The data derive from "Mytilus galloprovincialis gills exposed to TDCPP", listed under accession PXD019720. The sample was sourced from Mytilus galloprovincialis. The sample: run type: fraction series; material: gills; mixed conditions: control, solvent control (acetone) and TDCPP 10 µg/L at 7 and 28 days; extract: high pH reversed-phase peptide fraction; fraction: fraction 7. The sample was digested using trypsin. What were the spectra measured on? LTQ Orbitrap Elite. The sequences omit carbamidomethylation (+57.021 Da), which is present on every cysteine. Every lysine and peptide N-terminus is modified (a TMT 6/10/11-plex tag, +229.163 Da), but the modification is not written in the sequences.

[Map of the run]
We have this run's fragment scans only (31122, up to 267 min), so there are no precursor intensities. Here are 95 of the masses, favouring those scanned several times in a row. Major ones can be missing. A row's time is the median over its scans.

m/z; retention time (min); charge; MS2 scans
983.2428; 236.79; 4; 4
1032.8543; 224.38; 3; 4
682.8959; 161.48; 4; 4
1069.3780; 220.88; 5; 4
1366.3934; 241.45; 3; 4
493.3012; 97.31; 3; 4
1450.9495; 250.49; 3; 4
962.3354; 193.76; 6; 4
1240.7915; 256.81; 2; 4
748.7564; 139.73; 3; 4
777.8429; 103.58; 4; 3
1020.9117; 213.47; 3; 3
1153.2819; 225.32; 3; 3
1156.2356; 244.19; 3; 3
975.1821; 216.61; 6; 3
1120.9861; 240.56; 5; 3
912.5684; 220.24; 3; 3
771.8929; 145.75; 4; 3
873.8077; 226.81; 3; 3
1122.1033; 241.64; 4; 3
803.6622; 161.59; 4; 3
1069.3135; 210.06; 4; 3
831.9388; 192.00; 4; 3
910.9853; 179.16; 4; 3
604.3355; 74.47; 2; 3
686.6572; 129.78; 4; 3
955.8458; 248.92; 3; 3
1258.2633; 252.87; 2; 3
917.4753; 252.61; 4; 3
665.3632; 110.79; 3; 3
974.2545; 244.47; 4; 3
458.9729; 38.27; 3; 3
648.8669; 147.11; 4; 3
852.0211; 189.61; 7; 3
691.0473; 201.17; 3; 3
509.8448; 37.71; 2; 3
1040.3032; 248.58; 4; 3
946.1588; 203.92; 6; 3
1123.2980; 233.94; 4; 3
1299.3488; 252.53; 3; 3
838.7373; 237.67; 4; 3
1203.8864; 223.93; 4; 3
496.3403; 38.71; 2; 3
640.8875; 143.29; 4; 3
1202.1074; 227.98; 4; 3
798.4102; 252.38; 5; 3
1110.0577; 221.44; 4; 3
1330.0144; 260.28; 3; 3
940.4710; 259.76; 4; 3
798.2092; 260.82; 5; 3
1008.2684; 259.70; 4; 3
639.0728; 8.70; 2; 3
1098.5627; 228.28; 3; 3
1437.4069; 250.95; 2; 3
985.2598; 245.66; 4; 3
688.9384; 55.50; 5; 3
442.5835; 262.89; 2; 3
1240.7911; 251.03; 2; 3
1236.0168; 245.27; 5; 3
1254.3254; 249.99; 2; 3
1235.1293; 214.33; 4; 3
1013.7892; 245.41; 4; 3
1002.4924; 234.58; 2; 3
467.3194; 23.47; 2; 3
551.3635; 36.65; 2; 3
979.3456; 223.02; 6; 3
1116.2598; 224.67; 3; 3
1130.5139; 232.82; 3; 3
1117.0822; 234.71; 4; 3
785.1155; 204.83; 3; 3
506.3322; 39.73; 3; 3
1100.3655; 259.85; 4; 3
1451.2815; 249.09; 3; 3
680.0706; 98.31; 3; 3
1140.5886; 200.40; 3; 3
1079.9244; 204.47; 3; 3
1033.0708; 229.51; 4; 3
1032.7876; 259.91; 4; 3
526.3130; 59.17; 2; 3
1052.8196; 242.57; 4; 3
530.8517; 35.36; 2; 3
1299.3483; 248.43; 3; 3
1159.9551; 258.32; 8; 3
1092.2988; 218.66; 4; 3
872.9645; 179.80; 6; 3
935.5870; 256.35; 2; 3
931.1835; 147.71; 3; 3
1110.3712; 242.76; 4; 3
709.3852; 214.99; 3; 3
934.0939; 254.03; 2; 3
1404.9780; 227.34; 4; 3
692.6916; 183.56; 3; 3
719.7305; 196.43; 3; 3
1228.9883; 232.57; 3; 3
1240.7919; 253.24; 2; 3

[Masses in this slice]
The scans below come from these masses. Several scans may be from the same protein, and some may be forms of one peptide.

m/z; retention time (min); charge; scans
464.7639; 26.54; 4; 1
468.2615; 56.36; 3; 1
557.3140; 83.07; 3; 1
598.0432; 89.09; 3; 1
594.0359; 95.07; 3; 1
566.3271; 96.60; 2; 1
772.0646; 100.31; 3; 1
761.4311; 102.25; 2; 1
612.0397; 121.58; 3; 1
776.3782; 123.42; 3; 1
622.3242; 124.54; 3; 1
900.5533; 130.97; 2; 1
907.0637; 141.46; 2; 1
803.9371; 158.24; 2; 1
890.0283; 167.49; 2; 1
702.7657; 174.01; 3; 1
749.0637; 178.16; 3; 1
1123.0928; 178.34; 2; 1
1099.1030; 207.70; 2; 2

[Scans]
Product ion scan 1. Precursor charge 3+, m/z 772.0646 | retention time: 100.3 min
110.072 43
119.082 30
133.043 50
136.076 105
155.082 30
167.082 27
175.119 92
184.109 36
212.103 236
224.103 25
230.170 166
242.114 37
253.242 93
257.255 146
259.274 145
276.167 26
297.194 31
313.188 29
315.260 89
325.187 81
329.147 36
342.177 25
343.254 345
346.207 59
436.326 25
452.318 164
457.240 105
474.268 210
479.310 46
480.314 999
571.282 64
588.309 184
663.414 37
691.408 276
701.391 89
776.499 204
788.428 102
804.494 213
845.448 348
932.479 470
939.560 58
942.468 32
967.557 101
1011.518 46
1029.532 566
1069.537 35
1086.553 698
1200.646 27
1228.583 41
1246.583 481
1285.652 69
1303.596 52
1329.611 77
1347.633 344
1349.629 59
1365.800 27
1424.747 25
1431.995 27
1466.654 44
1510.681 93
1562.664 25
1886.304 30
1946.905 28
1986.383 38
Explained peaks:
- y1 +R, 175.119
- y2 +T, 276.167
- y4 +PT, 474.268
- y5 +N, 588.309
- y6 +I, 701.391
- y7 +S, 788.428
- y8 +G, 845.448
- y9 +S, 932.479
- y10 +P, 1029.532
- y11 +G, 1086.553
- y12 +C, 1246.583
- y13 +T, 1347.633
- b1 +L, 343.254
- b2 +H, 480.314
- b4 +PN, 691.408
- b4 2+, 346.207
- b5 +L, 804.494
- b6 +Y, 967.557
- b9 +TCG, 1285.652
- y4-NH3, 457.240
- y5-NH3, 571.282
- y10-H2O, 1011.518
- y11-NH3, 1069.537
- y12-H2O, 1228.583
- y13-H2O, 1329.611
- a1, 315.260
- a2, 452.318
- a4, 663.414
- a5, 776.499
- a6, 939.560
- int(GP), 155.082
- int(PN-CO), 184.109
- int(PN), 212.103
- int(GPS-H2O), 224.103
- int(GPS), 242.114
- int(PNL), 325.187
- int(PSGS), 329.147
- imm(H), 110.072
- imm(C(cam)), 133.043
- imm(Y), 136.076
- whole tag, 230.170
Best candidate: LHPNLYTCGPSGSINPTTR
Assignment confidence: very strong, 99%
Source protein: Uncharacterized protein (MGAL_10B087800, A0A8B6HRU8)

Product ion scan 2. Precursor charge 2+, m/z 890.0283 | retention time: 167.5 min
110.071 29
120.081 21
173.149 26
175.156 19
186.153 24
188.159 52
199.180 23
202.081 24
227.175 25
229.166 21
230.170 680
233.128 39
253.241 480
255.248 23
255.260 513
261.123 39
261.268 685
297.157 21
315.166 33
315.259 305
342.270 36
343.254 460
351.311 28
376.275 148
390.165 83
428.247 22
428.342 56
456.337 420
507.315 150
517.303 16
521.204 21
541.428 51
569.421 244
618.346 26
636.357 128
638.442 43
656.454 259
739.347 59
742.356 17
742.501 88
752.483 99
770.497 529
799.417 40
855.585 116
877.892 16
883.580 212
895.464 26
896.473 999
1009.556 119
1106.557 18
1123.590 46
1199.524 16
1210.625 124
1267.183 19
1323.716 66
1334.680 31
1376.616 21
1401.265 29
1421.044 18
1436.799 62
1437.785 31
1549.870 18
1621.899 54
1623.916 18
Explained peaks:
- y1 +K, 376.275
- y2 +M, 507.315
- y3 +E, 636.357
- y4 +Y, 799.417
- y5 +P, 896.473
- y6 +I, 1009.556
- y7 +N, 1123.590
- y8 +S, 1210.625
- y9 +I, 1323.716
- y10 +I, 1436.799
- b1 +I, 343.254
- b2 +I, 456.337
- b3 +I, 569.421
- b4 +S, 656.454
- b5 +N, 770.497
- b6 +I, 883.580
- y3-H2O, 618.346
- b4-H2O, 638.442
- b5-H2O, 752.483
- a1, 315.259
- a2, 428.342
- a3, 541.428
- a5, 742.501
- a6, 855.585
- int(II-CO), 199.180
- int(SN), 202.081
- int(II), 227.175
- int(PY-CO), 233.128
- int(PY), 261.123
- int(ISN-H2O), 297.157
- int(ISN), 315.166
- int(PYE), 390.165
- int(IISN), 428.247
- int(PYEM), 521.204
- whole tag, 230.170
Best candidate: IIISNIPYEMK
Assignment confidence: very strong, 99%
Source protein: RRM domain-containing protein (MGAL_10B088761, A0A8B6H7K9)

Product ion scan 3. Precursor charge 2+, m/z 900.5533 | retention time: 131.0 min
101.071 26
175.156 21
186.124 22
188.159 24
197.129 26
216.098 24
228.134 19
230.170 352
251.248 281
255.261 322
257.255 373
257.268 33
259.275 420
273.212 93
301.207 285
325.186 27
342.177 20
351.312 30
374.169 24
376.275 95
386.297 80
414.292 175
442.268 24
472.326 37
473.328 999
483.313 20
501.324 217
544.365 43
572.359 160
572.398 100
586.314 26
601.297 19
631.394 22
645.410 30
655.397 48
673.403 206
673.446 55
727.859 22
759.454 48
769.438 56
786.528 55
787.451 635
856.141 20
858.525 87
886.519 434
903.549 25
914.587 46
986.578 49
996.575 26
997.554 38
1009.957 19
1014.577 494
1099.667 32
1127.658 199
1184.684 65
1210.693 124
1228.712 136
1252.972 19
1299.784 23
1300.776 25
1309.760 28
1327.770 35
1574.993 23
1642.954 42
Explained peaks:
- y1 +K, 376.275
- y2 +P, 473.328
- y3 +V, 572.398
- y4 +T, 673.446
- y5 +I, 786.528
- y6 +Q, 914.587
- y10, 1299.784
- b1 +A, 301.207
- b2 +I, 414.292
- b3 +S, 501.324
- b4 +A, 572.359
- b5 +T, 673.403
- b6 +N, 787.451
- b7 +V, 886.519
- b8 +Q, 1014.577
- b9 +I, 1127.658
- b10 +T, 1228.712
- b11 +V, 1327.770
- b3-H2O, 483.313
- b5-H2O, 655.397
- b6-H2O, 769.438
- b8-H2O, 996.575
- b8-NH3, 997.554
- b10-H2O, 1210.693
- b11-H2O, 1309.760
- a1, 273.212
- a2, 386.297
- a4, 544.365
- a5, 645.410
- a6, 759.454
- a7, 858.525
- a8, 986.578
- a9, 1099.667
- int(VP), 197.129
- int(TN), 216.098
- int(VQ), 228.134
- int(NVQ), 342.177
- int(SATN), 374.169
- int(VQIT), 442.268
- imm(Q), 101.071
- whole tag, 230.170
Best candidate: AISATNVQITVPK
Assignment confidence: very strong, 99%
Source protein: Uncharacterized protein (MGAL_10B087800, A0A8B6HRU8)

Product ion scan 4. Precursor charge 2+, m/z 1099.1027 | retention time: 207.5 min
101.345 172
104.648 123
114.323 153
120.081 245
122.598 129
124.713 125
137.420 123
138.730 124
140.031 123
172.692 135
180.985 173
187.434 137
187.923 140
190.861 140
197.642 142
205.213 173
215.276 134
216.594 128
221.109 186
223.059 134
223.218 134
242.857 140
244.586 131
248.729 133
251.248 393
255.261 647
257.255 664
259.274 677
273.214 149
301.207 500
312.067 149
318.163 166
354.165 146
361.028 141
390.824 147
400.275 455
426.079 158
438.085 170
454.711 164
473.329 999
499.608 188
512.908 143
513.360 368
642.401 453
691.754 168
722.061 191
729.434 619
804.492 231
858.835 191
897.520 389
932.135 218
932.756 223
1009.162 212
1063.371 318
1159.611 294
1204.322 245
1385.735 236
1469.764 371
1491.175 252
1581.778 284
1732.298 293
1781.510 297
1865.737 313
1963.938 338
Explained peaks:
- y2 +PK, 473.329
- y5 +SMI, 804.492
- b1 +A, 301.207
- b2 +V, 400.275
- b3 +L, 513.360
- b4 +E, 642.401
- b5 +S, 729.434
- b7 +PA, 897.520
- b9 +FD, 1159.611
- a1, 273.214
- imm(F), 120.081
Best candidate: AVLESPAFDFSSMIPK
Assignment confidence: very strong, 99%
Source protein: Uncharacterized protein (MGAL_10B087800, A0A8B6HRU8)

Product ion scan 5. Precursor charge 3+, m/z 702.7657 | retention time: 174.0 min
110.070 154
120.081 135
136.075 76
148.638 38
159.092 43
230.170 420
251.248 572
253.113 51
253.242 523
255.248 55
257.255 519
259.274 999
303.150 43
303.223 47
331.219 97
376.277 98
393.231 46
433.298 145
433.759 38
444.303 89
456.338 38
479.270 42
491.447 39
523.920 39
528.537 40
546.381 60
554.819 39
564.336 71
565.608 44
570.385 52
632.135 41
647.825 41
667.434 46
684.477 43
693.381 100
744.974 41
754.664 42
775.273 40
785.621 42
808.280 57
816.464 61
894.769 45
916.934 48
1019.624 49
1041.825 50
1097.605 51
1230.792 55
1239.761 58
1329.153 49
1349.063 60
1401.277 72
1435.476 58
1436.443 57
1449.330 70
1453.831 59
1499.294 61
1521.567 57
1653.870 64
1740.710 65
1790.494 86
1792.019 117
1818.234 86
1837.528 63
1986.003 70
Explained peaks:
- y1 +K, 376.277
- y2 +G, 433.298
- y3 +M, 564.336
- y4 +E, 693.381
- b1 +T, 331.219
- b2 +I, 444.303
- a1, 303.223
- whole tag, 230.170
Best candidate: TILGKLESLEMGK
Assignment confidence: strong, 90%
Source protein: aldehyde dehydrogenase (NAD(+)) (MGAL_10B063889, A0A8B6H615)

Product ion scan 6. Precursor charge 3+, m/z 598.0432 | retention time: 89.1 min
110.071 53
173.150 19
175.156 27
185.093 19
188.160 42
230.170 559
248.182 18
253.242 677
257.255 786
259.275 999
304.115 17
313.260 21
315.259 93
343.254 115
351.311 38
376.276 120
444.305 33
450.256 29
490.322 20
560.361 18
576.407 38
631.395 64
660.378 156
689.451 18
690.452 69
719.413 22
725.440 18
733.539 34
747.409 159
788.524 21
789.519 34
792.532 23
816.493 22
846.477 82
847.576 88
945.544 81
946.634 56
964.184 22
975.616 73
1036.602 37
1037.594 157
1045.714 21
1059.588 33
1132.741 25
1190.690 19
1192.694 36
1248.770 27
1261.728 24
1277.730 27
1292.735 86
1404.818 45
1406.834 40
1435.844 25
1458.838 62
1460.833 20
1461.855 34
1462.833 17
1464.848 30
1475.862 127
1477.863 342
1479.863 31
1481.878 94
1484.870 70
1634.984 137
Explained peaks:
- y1 +K, 376.276
- y2 +K, 733.539
- y3 +N, 847.576
- y5 +VV, 1045.714
- y6 +S, 1132.741
- y9 2+ +TTD, 725.440
- b1 +L, 343.254
- b2 +T, 444.305
- b4 +TD, 660.378
- b5 +S, 747.409
- b6 +V, 846.477
- b7 +V, 945.544
- b8 +N, 1059.588
- a1, 315.259
- a5, 719.413
- whole tag, 230.170
Best candidate: LTTDSVVNKK
Assignment confidence: very strong, 99%
Source protein: Uncharacterized protein (MGAL_10B087800, A0A8B6HRU8)

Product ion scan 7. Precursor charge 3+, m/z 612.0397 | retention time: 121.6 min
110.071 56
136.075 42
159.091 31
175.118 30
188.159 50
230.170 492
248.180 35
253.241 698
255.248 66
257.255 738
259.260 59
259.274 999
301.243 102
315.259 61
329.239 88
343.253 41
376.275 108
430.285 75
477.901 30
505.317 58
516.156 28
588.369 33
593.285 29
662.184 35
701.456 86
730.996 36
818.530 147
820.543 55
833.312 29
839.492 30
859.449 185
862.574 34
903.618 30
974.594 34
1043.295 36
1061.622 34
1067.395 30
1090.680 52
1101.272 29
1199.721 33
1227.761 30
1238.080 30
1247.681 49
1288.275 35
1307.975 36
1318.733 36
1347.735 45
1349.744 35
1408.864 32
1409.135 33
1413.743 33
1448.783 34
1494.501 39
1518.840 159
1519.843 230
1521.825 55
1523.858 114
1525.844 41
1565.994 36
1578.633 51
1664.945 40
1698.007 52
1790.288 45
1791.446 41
Explained peaks:
- y1 +K, 376.275
- y2 +E, 505.317
- y3 +K, 862.574
- y5 +DL, 1090.680
- b1 +V, 329.239
- b2 +T, 430.285
- b5 +WQD, 859.449
- a1, 301.243
- a3, 588.369
- imm(W), 159.091
- whole tag, 230.170
Best candidate: VTWQDLKEK
Assignment confidence: strong, 90%
Source protein: RRM domain-containing protein (MGAL_10B088761, A0A8B6H7K9)

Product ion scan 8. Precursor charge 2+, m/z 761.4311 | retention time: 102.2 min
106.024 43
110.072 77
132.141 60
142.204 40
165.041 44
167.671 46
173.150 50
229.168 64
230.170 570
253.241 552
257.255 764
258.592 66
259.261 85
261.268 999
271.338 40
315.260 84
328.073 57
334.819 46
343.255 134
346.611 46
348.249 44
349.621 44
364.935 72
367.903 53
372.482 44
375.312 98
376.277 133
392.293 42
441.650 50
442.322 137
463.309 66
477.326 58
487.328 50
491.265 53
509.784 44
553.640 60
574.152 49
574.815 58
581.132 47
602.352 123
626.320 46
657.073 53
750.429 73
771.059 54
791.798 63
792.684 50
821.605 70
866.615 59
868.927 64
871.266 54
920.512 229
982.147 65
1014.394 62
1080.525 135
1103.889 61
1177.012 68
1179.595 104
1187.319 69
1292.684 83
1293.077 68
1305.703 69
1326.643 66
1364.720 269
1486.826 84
Explained peaks:
- y1 +K, 376.277
- y2 +S, 463.309
- y6, 920.512
- y7 +C, 1080.525
- y8 +V, 1179.595
- b1 +L, 343.255
- b2 +V, 442.322
- b3 +C, 602.352
- a1, 315.260
- whole tag, 230.170
Best candidate: LVCPTCVSK
Assignment confidence: moderate, 70%
Source protein: B box-type domain-containing protein (MGAL_10B029685, A0A8B6EKU0), if the peptide is right

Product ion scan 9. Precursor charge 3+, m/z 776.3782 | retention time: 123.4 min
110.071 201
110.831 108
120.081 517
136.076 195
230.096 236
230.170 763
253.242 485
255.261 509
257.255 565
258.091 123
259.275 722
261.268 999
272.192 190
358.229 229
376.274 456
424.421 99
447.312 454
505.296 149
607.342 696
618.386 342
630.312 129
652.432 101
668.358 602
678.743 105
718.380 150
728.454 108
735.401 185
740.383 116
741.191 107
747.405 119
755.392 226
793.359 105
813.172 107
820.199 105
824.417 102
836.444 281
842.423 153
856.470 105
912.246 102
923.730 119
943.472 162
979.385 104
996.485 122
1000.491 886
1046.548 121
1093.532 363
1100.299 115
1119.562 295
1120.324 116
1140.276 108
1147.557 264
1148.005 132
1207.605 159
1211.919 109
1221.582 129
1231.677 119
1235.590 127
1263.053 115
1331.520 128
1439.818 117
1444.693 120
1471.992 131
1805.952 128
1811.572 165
Explained peaks:
- y1 +K, 376.274
- y2 +A, 447.312
- y3 +C, 607.342
- y4 +Q, 735.401
- y5 +T, 836.444
- y6 +C, 996.485
- y7 +P, 1093.532
- b2 +AG, 358.229
- b3 +F, 505.296
- b4 +Y, 668.358
- b5 +S, 755.392
- b6 +S, 842.423
- b7 +T, 943.472
- b8 +G, 1000.491
- b9 +F, 1147.557
- y4-NH3, 718.380
- b6-H2O, 824.417
- a9, 1119.562
- imm(F), 120.081
- imm(Y), 136.076
- whole tag, 230.170
Best candidate: AGFYSSTGFSPCTQCAK
Assignment confidence: very strong, 99%
Source protein: Uncharacterized protein (MGAL_10B087800, A0A8B6HRU8)

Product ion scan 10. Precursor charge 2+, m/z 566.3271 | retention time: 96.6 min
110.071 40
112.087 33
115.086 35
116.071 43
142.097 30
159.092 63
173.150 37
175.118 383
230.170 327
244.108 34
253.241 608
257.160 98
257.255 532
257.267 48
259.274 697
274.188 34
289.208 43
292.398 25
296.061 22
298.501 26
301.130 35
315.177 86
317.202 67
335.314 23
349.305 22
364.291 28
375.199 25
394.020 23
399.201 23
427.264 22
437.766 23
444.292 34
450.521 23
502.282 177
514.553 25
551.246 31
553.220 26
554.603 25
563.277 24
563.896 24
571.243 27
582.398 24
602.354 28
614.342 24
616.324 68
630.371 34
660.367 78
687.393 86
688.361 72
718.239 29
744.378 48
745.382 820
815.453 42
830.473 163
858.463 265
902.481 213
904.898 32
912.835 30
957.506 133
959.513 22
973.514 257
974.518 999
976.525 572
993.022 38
Explained peaks:
- y1 +R, 175.118
- y2 +V, 274.188
- y4 +GL, 444.292
- y5 +W, 630.371
- y6 +G, 687.393
- y7 +Q, 815.453
- b1 +S, 317.202
- b3 +QG, 502.282
- b4 +W, 688.361
- b5 +G, 745.382
- b6 +L, 858.463
- y2-NH3, 257.160
- y4-NH3, 427.264
- a1, 289.208
- a4, 660.367
- a6, 830.473
- int(GWG), 301.130
- imm(R-NH3), 112.087
- imm(W), 159.092
- whole tag, 230.170
Best candidate: SQGWGLVR
Assignment confidence: very strong, 99%
Source protein: RRM domain-containing protein (MGAL_10B088761, A0A8B6H7K9)

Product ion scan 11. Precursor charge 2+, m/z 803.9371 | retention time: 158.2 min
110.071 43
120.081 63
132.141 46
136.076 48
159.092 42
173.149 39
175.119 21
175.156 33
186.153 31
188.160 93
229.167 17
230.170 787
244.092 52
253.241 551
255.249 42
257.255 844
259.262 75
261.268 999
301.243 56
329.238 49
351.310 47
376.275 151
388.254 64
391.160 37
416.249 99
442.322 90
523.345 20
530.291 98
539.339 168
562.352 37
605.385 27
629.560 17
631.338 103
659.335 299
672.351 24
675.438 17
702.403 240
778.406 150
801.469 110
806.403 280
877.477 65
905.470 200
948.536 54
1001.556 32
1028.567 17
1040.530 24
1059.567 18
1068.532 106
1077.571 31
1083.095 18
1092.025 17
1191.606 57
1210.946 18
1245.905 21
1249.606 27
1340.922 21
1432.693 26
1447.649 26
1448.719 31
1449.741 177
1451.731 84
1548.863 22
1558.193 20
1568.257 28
Explained peaks:
- y1 +K, 376.275
- y2 +Y, 539.339
- y3 +Y, 702.403
- y4 +V, 801.469
- y5 +F, 948.536
- y6 +E, 1077.571
- b1 +W, 416.249
- b2 +N, 530.291
- b3 +E, 659.335
- b4 +F, 806.403
- b5 +V, 905.470
- b6 +Y, 1068.532
- y6-H2O, 1059.567
- a1, 388.254
- a3, 631.338
- a4, 778.406
- a5, 877.477
- int(NEF), 391.160
- imm(F), 120.081
- imm(Y), 136.076
- imm(W), 159.092
- whole tag, 230.170
Best candidate: WNEFVYYK
Assignment confidence: very strong, 99%
Source protein: Uncharacterized protein (MGAL_10B087800, A0A8B6HRU8)

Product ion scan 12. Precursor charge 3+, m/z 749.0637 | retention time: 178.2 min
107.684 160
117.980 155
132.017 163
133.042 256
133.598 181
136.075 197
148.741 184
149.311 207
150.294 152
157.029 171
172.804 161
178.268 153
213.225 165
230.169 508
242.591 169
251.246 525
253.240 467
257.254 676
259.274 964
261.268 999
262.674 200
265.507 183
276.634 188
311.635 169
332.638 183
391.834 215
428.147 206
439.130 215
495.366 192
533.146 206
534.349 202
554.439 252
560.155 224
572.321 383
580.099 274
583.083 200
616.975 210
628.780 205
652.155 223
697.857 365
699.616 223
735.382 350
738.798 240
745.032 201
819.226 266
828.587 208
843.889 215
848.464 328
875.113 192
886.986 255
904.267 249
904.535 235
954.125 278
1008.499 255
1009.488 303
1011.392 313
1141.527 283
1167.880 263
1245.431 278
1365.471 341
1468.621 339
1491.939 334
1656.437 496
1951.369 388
Explained peaks:
- y3 +TGK, 534.349
- b3 +IND, 572.321
- b4 +Y, 735.382
- b5 +L, 848.464
- b6 +C, 1008.499
- imm(C(cam)), 133.042
- imm(Y), 136.075
- whole tag, 230.169
Best candidate: INDYLCVCPVTFTGK
Assignment confidence: strong, 90%
Source protein: Uncharacterized protein (MGAL_10B087800, A0A8B6HRU8)

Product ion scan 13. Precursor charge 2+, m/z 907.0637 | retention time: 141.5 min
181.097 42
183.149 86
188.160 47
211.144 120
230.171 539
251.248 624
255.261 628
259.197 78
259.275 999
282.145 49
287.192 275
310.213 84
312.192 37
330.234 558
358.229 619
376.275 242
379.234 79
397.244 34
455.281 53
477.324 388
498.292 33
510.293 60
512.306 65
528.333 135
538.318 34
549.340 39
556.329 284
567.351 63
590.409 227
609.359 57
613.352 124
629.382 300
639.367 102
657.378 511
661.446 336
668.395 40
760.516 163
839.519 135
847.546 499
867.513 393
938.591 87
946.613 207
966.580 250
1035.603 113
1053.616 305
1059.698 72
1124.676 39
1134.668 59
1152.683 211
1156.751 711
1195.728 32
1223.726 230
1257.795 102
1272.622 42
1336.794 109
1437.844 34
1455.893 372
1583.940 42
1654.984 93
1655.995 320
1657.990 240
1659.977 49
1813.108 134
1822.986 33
Explained peaks:
- y1 +K, 376.275
- y2 +T, 477.324
- y3 +I, 590.409
- y4 +A, 661.446
- y5 +V, 760.516
- y6 +S, 847.546
- y7 +V, 946.613
- y8 +L, 1059.698
- y9 +P, 1156.751
- y10 +T, 1257.795
- y12 +PT, 1455.893
- b1 +G, 287.192
- b2 +A, 358.229
- b3 +P, 455.281
- b4 +T, 556.329
- b5 +T, 657.378
- b7 +PL, 867.513
- b8 +V, 966.580
- b9 +S, 1053.616
- b10 +V, 1152.683
- b11 +A, 1223.726
- b12 +I, 1336.794
- b13 +T, 1437.844
- b4-H2O, 538.318
- b5-H2O, 639.367
- b9-H2O, 1035.603
- b10-H2O, 1134.668
- a1, 259.197
- a2, 330.234
- a4, 528.333
- a5, 629.382
- a7, 839.519
- a8, 938.591
- a11, 1195.728
- int(PL-CO), 183.149
- int(PL), 211.144
- int(PLV), 310.213
- int(TPL), 312.192
- int(PLVS), 397.244
- int(PTTPL), 510.293
- int(PLVSVA), 567.351
- int(PTTPLV), 609.359
- whole tag, 230.171
Best candidate: GAPTTPLVSVAITK
Assignment confidence: very strong, 99%
Source protein: aldehyde dehydrogenase (NAD(+)) (MGAL_10B063889, A0A8B6H615)

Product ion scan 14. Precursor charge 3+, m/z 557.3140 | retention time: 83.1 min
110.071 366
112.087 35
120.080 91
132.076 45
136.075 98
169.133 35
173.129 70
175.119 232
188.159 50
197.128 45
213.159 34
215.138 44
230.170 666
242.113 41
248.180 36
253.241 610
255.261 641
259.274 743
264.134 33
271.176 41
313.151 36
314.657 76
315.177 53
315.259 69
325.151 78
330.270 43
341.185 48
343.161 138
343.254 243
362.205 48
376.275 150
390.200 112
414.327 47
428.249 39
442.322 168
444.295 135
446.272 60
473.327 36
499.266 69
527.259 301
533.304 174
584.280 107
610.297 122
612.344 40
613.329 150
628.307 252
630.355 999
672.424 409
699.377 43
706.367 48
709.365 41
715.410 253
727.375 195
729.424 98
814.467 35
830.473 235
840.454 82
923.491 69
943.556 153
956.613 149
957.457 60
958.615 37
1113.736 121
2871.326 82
Explained peaks:
- y1 +R, 175.119
- y4 +GTI, 446.272
- y5 +S, 533.304
- y6 +P, 630.355
- y7 +V, 729.424
- y8 +T, 830.473
- y9 +L, 943.556
- b1 +C, 390.200
- b2 +H, 527.259
- b2 2+, 264.134
- b3 +T, 628.307
- b3 2+, 314.657
- b4 +V, 727.375
- b5 +L, 840.454
- y2-NH3, 271.176
- y6-H2O, 612.344
- y6-NH3, 613.329
- b3-H2O, 610.297
- b4-H2O, 709.365
- b6-H2O, 923.491
- a1, 362.205
- a2, 499.266
- a4, 699.377
- int(VP-CO), 169.133
- int(VP), 197.128
- int(VL), 213.159
- int(LT), 215.138
- int(PSG), 242.113
- int(PSGT), 343.161
- imm(H), 110.071
- imm(R-NH3), 112.087
- whole tag, 230.170
Best candidate: CHTVLTVPSGTIR
Assignment confidence: very strong, 99%
Source protein: Uncharacterized protein (MGAL_10B087800, A0A8B6HRU8)

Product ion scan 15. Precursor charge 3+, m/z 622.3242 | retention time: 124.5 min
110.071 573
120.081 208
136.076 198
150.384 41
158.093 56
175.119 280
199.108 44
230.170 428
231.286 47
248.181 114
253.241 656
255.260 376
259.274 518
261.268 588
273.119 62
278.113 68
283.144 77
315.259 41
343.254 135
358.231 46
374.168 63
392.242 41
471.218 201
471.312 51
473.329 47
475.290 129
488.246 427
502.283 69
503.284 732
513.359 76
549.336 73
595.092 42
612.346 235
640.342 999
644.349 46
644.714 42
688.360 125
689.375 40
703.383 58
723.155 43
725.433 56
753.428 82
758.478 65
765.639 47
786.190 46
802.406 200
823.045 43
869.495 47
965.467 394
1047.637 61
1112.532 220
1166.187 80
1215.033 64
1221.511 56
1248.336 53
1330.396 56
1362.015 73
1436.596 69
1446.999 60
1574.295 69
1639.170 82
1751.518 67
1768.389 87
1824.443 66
Explained peaks:
- y1 +R, 175.119
- y4 +PTD, 488.246
- y6 +SI, 688.360
- y7 +N, 802.406
- y8 +Y, 965.467
- y9 +F, 1112.532
- b1 +L, 343.254
- b2 +C, 503.284
- b3 +H, 640.342
- b4 +I, 753.428
- y1-NH3, 158.093
- y2-NH3, 273.119
- y3-NH3, 374.168
- y4-NH3, 471.218
- a1, 315.259
- a2, 475.290
- a3, 612.346
- a4, 725.433
- int(PT), 199.108
- int(YN), 278.113
- imm(H), 110.071
- imm(F), 120.081
- imm(Y), 136.076
- whole tag, 230.170
Best candidate: LCHIFYNSIPTDR
Assignment confidence: very strong, 99%
Source protein: Uncharacterized protein (MGAL_10B087800, A0A8B6HRU8)

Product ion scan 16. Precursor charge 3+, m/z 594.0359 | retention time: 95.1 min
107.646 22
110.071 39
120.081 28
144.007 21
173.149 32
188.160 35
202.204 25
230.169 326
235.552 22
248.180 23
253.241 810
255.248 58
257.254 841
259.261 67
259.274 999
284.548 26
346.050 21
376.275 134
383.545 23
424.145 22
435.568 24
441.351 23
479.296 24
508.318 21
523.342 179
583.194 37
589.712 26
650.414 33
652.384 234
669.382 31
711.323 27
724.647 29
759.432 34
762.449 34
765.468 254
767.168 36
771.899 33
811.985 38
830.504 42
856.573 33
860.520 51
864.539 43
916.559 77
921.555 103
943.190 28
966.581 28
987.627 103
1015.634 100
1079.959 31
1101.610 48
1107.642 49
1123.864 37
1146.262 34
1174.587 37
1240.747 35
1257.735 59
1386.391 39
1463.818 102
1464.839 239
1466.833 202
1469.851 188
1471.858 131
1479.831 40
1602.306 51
Explained peaks:
- y1 +K, 376.275
- y2 +F, 523.342
- y3 +E, 652.384
- y4 +I, 765.468
- y5 +V, 864.539
- y6 +G, 921.555
- b5, 916.559
- b6 +V, 1015.634
- b6 2+, 508.318
- a6, 987.627
- imm(F), 120.081
- whole tag, 230.169
Best candidate: SKGQGVIEFK
Assignment confidence: very strong, 99%
Source protein: RRM domain-containing protein (MGAL_10B088761, A0A8B6H7K9)

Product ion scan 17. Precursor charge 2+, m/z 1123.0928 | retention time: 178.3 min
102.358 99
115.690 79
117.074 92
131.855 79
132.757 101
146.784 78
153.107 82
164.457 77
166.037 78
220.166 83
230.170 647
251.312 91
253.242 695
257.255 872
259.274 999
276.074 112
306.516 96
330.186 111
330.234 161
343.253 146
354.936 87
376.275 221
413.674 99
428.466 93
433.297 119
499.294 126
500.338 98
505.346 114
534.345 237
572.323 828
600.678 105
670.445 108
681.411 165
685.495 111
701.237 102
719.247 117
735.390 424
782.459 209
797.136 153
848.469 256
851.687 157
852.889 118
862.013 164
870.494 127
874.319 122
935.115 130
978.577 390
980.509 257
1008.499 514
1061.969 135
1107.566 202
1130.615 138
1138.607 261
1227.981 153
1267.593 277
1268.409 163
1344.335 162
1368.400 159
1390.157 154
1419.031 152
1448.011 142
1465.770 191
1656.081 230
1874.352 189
Same neutral mass as scan 12, in a different charge state and at about the same time. Recurring here: scan 12's b3, b4, b5, b6 and y3.
Explained peaks:
- y1 +K, 376.275
- y2 +G, 433.297
- y3 +T, 534.345
- y4 +F, 681.411
- y5 +T, 782.459
- y7 +PV, 978.577
- y8 +C, 1138.607
- b1 +I, 343.253
- b3 +ND, 572.323
- b4 +Y, 735.390
- b5 +L, 848.469
- b6 +C, 1008.499
- b7 +V, 1107.566
- b8 +C, 1267.593
- a6, 980.509
- whole tag, 230.170
Best candidate: INDYLCVCPVTFTGK
Assignment confidence: very strong, 99%
Source protein: Uncharacterized protein (MGAL_10B087800, A0A8B6HRU8)

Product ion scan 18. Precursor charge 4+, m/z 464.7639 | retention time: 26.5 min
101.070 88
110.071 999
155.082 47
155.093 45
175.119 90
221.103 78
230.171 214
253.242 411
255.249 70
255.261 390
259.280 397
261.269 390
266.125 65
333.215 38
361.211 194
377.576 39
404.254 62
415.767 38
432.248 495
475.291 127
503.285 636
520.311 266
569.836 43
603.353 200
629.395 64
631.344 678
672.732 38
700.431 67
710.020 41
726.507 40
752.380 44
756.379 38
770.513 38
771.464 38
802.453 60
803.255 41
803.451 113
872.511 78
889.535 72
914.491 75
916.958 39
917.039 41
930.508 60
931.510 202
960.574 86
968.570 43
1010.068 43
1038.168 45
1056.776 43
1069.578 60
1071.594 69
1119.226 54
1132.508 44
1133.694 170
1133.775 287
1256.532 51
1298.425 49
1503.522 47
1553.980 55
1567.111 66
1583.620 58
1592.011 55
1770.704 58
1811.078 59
Explained peaks:
- y1 +R, 175.119
- y6, 889.535
- y7 +A, 960.574
- b1 +M, 361.211
- b2 +A, 432.248
- b3 +A, 503.285
- b4 +Q, 631.344
- y3-NH3, 629.395
- y4-NH3, 700.431
- y5-NH3, 771.464
- y6-NH3, 872.511
- a1, 333.215
- a2, 404.254
- a3, 475.291
- a4, 603.353
- int(QH), 266.125
- imm(Q), 101.070
- imm(H), 110.071
- whole tag, 230.171
Best candidate: MAAQHQATAANKR
Assignment confidence: very strong, 99%
Source protein: Chromatin target of PRMT1 protein C-terminal domain-containing protein (AM593_05194, A0A3L5TT21)

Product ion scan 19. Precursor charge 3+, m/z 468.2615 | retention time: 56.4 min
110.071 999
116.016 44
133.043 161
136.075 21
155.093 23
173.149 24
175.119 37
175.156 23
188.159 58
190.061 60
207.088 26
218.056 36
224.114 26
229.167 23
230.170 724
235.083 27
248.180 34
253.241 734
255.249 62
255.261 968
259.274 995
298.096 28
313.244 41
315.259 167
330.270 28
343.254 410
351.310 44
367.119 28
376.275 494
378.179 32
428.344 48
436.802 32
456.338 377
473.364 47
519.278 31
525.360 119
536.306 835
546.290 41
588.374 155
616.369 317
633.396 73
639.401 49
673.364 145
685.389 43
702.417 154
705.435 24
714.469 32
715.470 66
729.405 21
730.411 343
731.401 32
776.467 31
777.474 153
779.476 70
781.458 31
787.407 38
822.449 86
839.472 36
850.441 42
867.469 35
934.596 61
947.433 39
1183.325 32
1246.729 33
Explained peaks:
- y1 +K, 376.275
- y2 +C, 536.306
- y3 +H, 673.364
- y4 +N, 787.407
- y5 +C, 947.433
- b1 +L, 343.254
- b2 +L, 456.338
- b3 +C, 616.369
- b4 +N, 730.411
- b5 +H, 867.469
- y2-NH3, 519.278
- b5-NH3, 850.441
- a1, 315.259
- a2, 428.344
- a3, 588.374
- a4, 702.417
- a5, 839.472
- int(HC), 298.096
- imm(H), 110.071
- imm(C(cam)), 133.043
- whole tag, 230.170
Best candidate: LLCNHCK
Assignment confidence: very strong, 99%
Source protein: B box-type domain-containing protein (MGAL_10B029685, A0A8B6EKU0)

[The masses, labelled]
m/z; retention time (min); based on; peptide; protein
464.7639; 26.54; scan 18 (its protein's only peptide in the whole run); MAAQHQATAANKR; Chromatin target of PRMT1 protein C-terminal domain-containing protein (A0A3L5TT21) (rests on one peptide)
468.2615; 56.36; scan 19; LLCNHCK; B box-type domain-containing protein (A0A8B6EKU0)
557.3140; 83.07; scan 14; CHTVLTVPSGTIR; Uncharacterized protein (A0A8B6HRU8)
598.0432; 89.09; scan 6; LTTDSVVNKK; Uncharacterized protein (A0A8B6HRU8)
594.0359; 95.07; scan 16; SKGQGVIEFK; RRM domain-containing protein (A0A8B6H7K9)
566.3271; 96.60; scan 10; SQGWGLVR; RRM domain-containing protein (A0A8B6H7K9)
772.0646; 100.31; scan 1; LHPNLYTCGPSGSINPTTR; Uncharacterized protein (A0A8B6HRU8)
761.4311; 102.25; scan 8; LVCPTCVSK (uncertain); B box-type domain-containing protein (A0A8B6EKU0), if the peptide is right
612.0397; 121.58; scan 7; VTWQDLKEK; RRM domain-containing protein (A0A8B6H7K9)
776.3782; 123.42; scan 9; AGFYSSTGFSPCTQCAK; Uncharacterized protein (A0A8B6HRU8)
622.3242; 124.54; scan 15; LCHIFYNSIPTDR; Uncharacterized protein (A0A8B6HRU8)
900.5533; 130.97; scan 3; AISATNVQITVPK; Uncharacterized protein (A0A8B6HRU8)
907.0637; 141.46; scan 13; GAPTTPLVSVAITK; aldehyde dehydrogenase (NAD(+)) (A0A8B6H615)
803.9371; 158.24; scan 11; WNEFVYYK; Uncharacterized protein (A0A8B6HRU8)
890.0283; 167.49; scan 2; IIISNIPYEMK; RRM domain-containing protein (A0A8B6H7K9)
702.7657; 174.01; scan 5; TILGKLESLEMGK; aldehyde dehydrogenase (NAD(+)) (A0A8B6H615)
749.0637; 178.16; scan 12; INDYLCVCPVTFTGK; Uncharacterized protein (A0A8B6HRU8)
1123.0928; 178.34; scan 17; INDYLCVCPVTFTGK; Uncharacterized protein (A0A8B6HRU8)
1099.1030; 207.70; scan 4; AVLESPAFDFSSMIPK; Uncharacterized protein (A0A8B6HRU8)

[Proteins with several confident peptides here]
- Scans 1, 3, 4, 6, 9, 11, 12, 14, 15 and 17: 9 peptides of Uncharacterized protein (MGAL_10B087800, A0A8B6HRU8). These scans cover residues 205-217, 551-560, 1621-1637, 1823-1837, 2001-2013, 2640-2647, 2788-2806, 2891-2903 and 2924-2939 of its 2948 residues.
- Scans 2, 7, 10 and 16: 4 peptides of RRM domain-containing protein (MGAL_10B088761, A0A8B6H7K9). These scans cover residues 73-83, 111-120, 515-523 and 542-549 of its 624 residues.
- Scans 5 and 13: 2 peptides of aldehyde dehydrogenase (NAD(+)) (MGAL_10B063889, A0A8B6H615). These scans cover residues 154-166 and 247-260 of its 392 residues.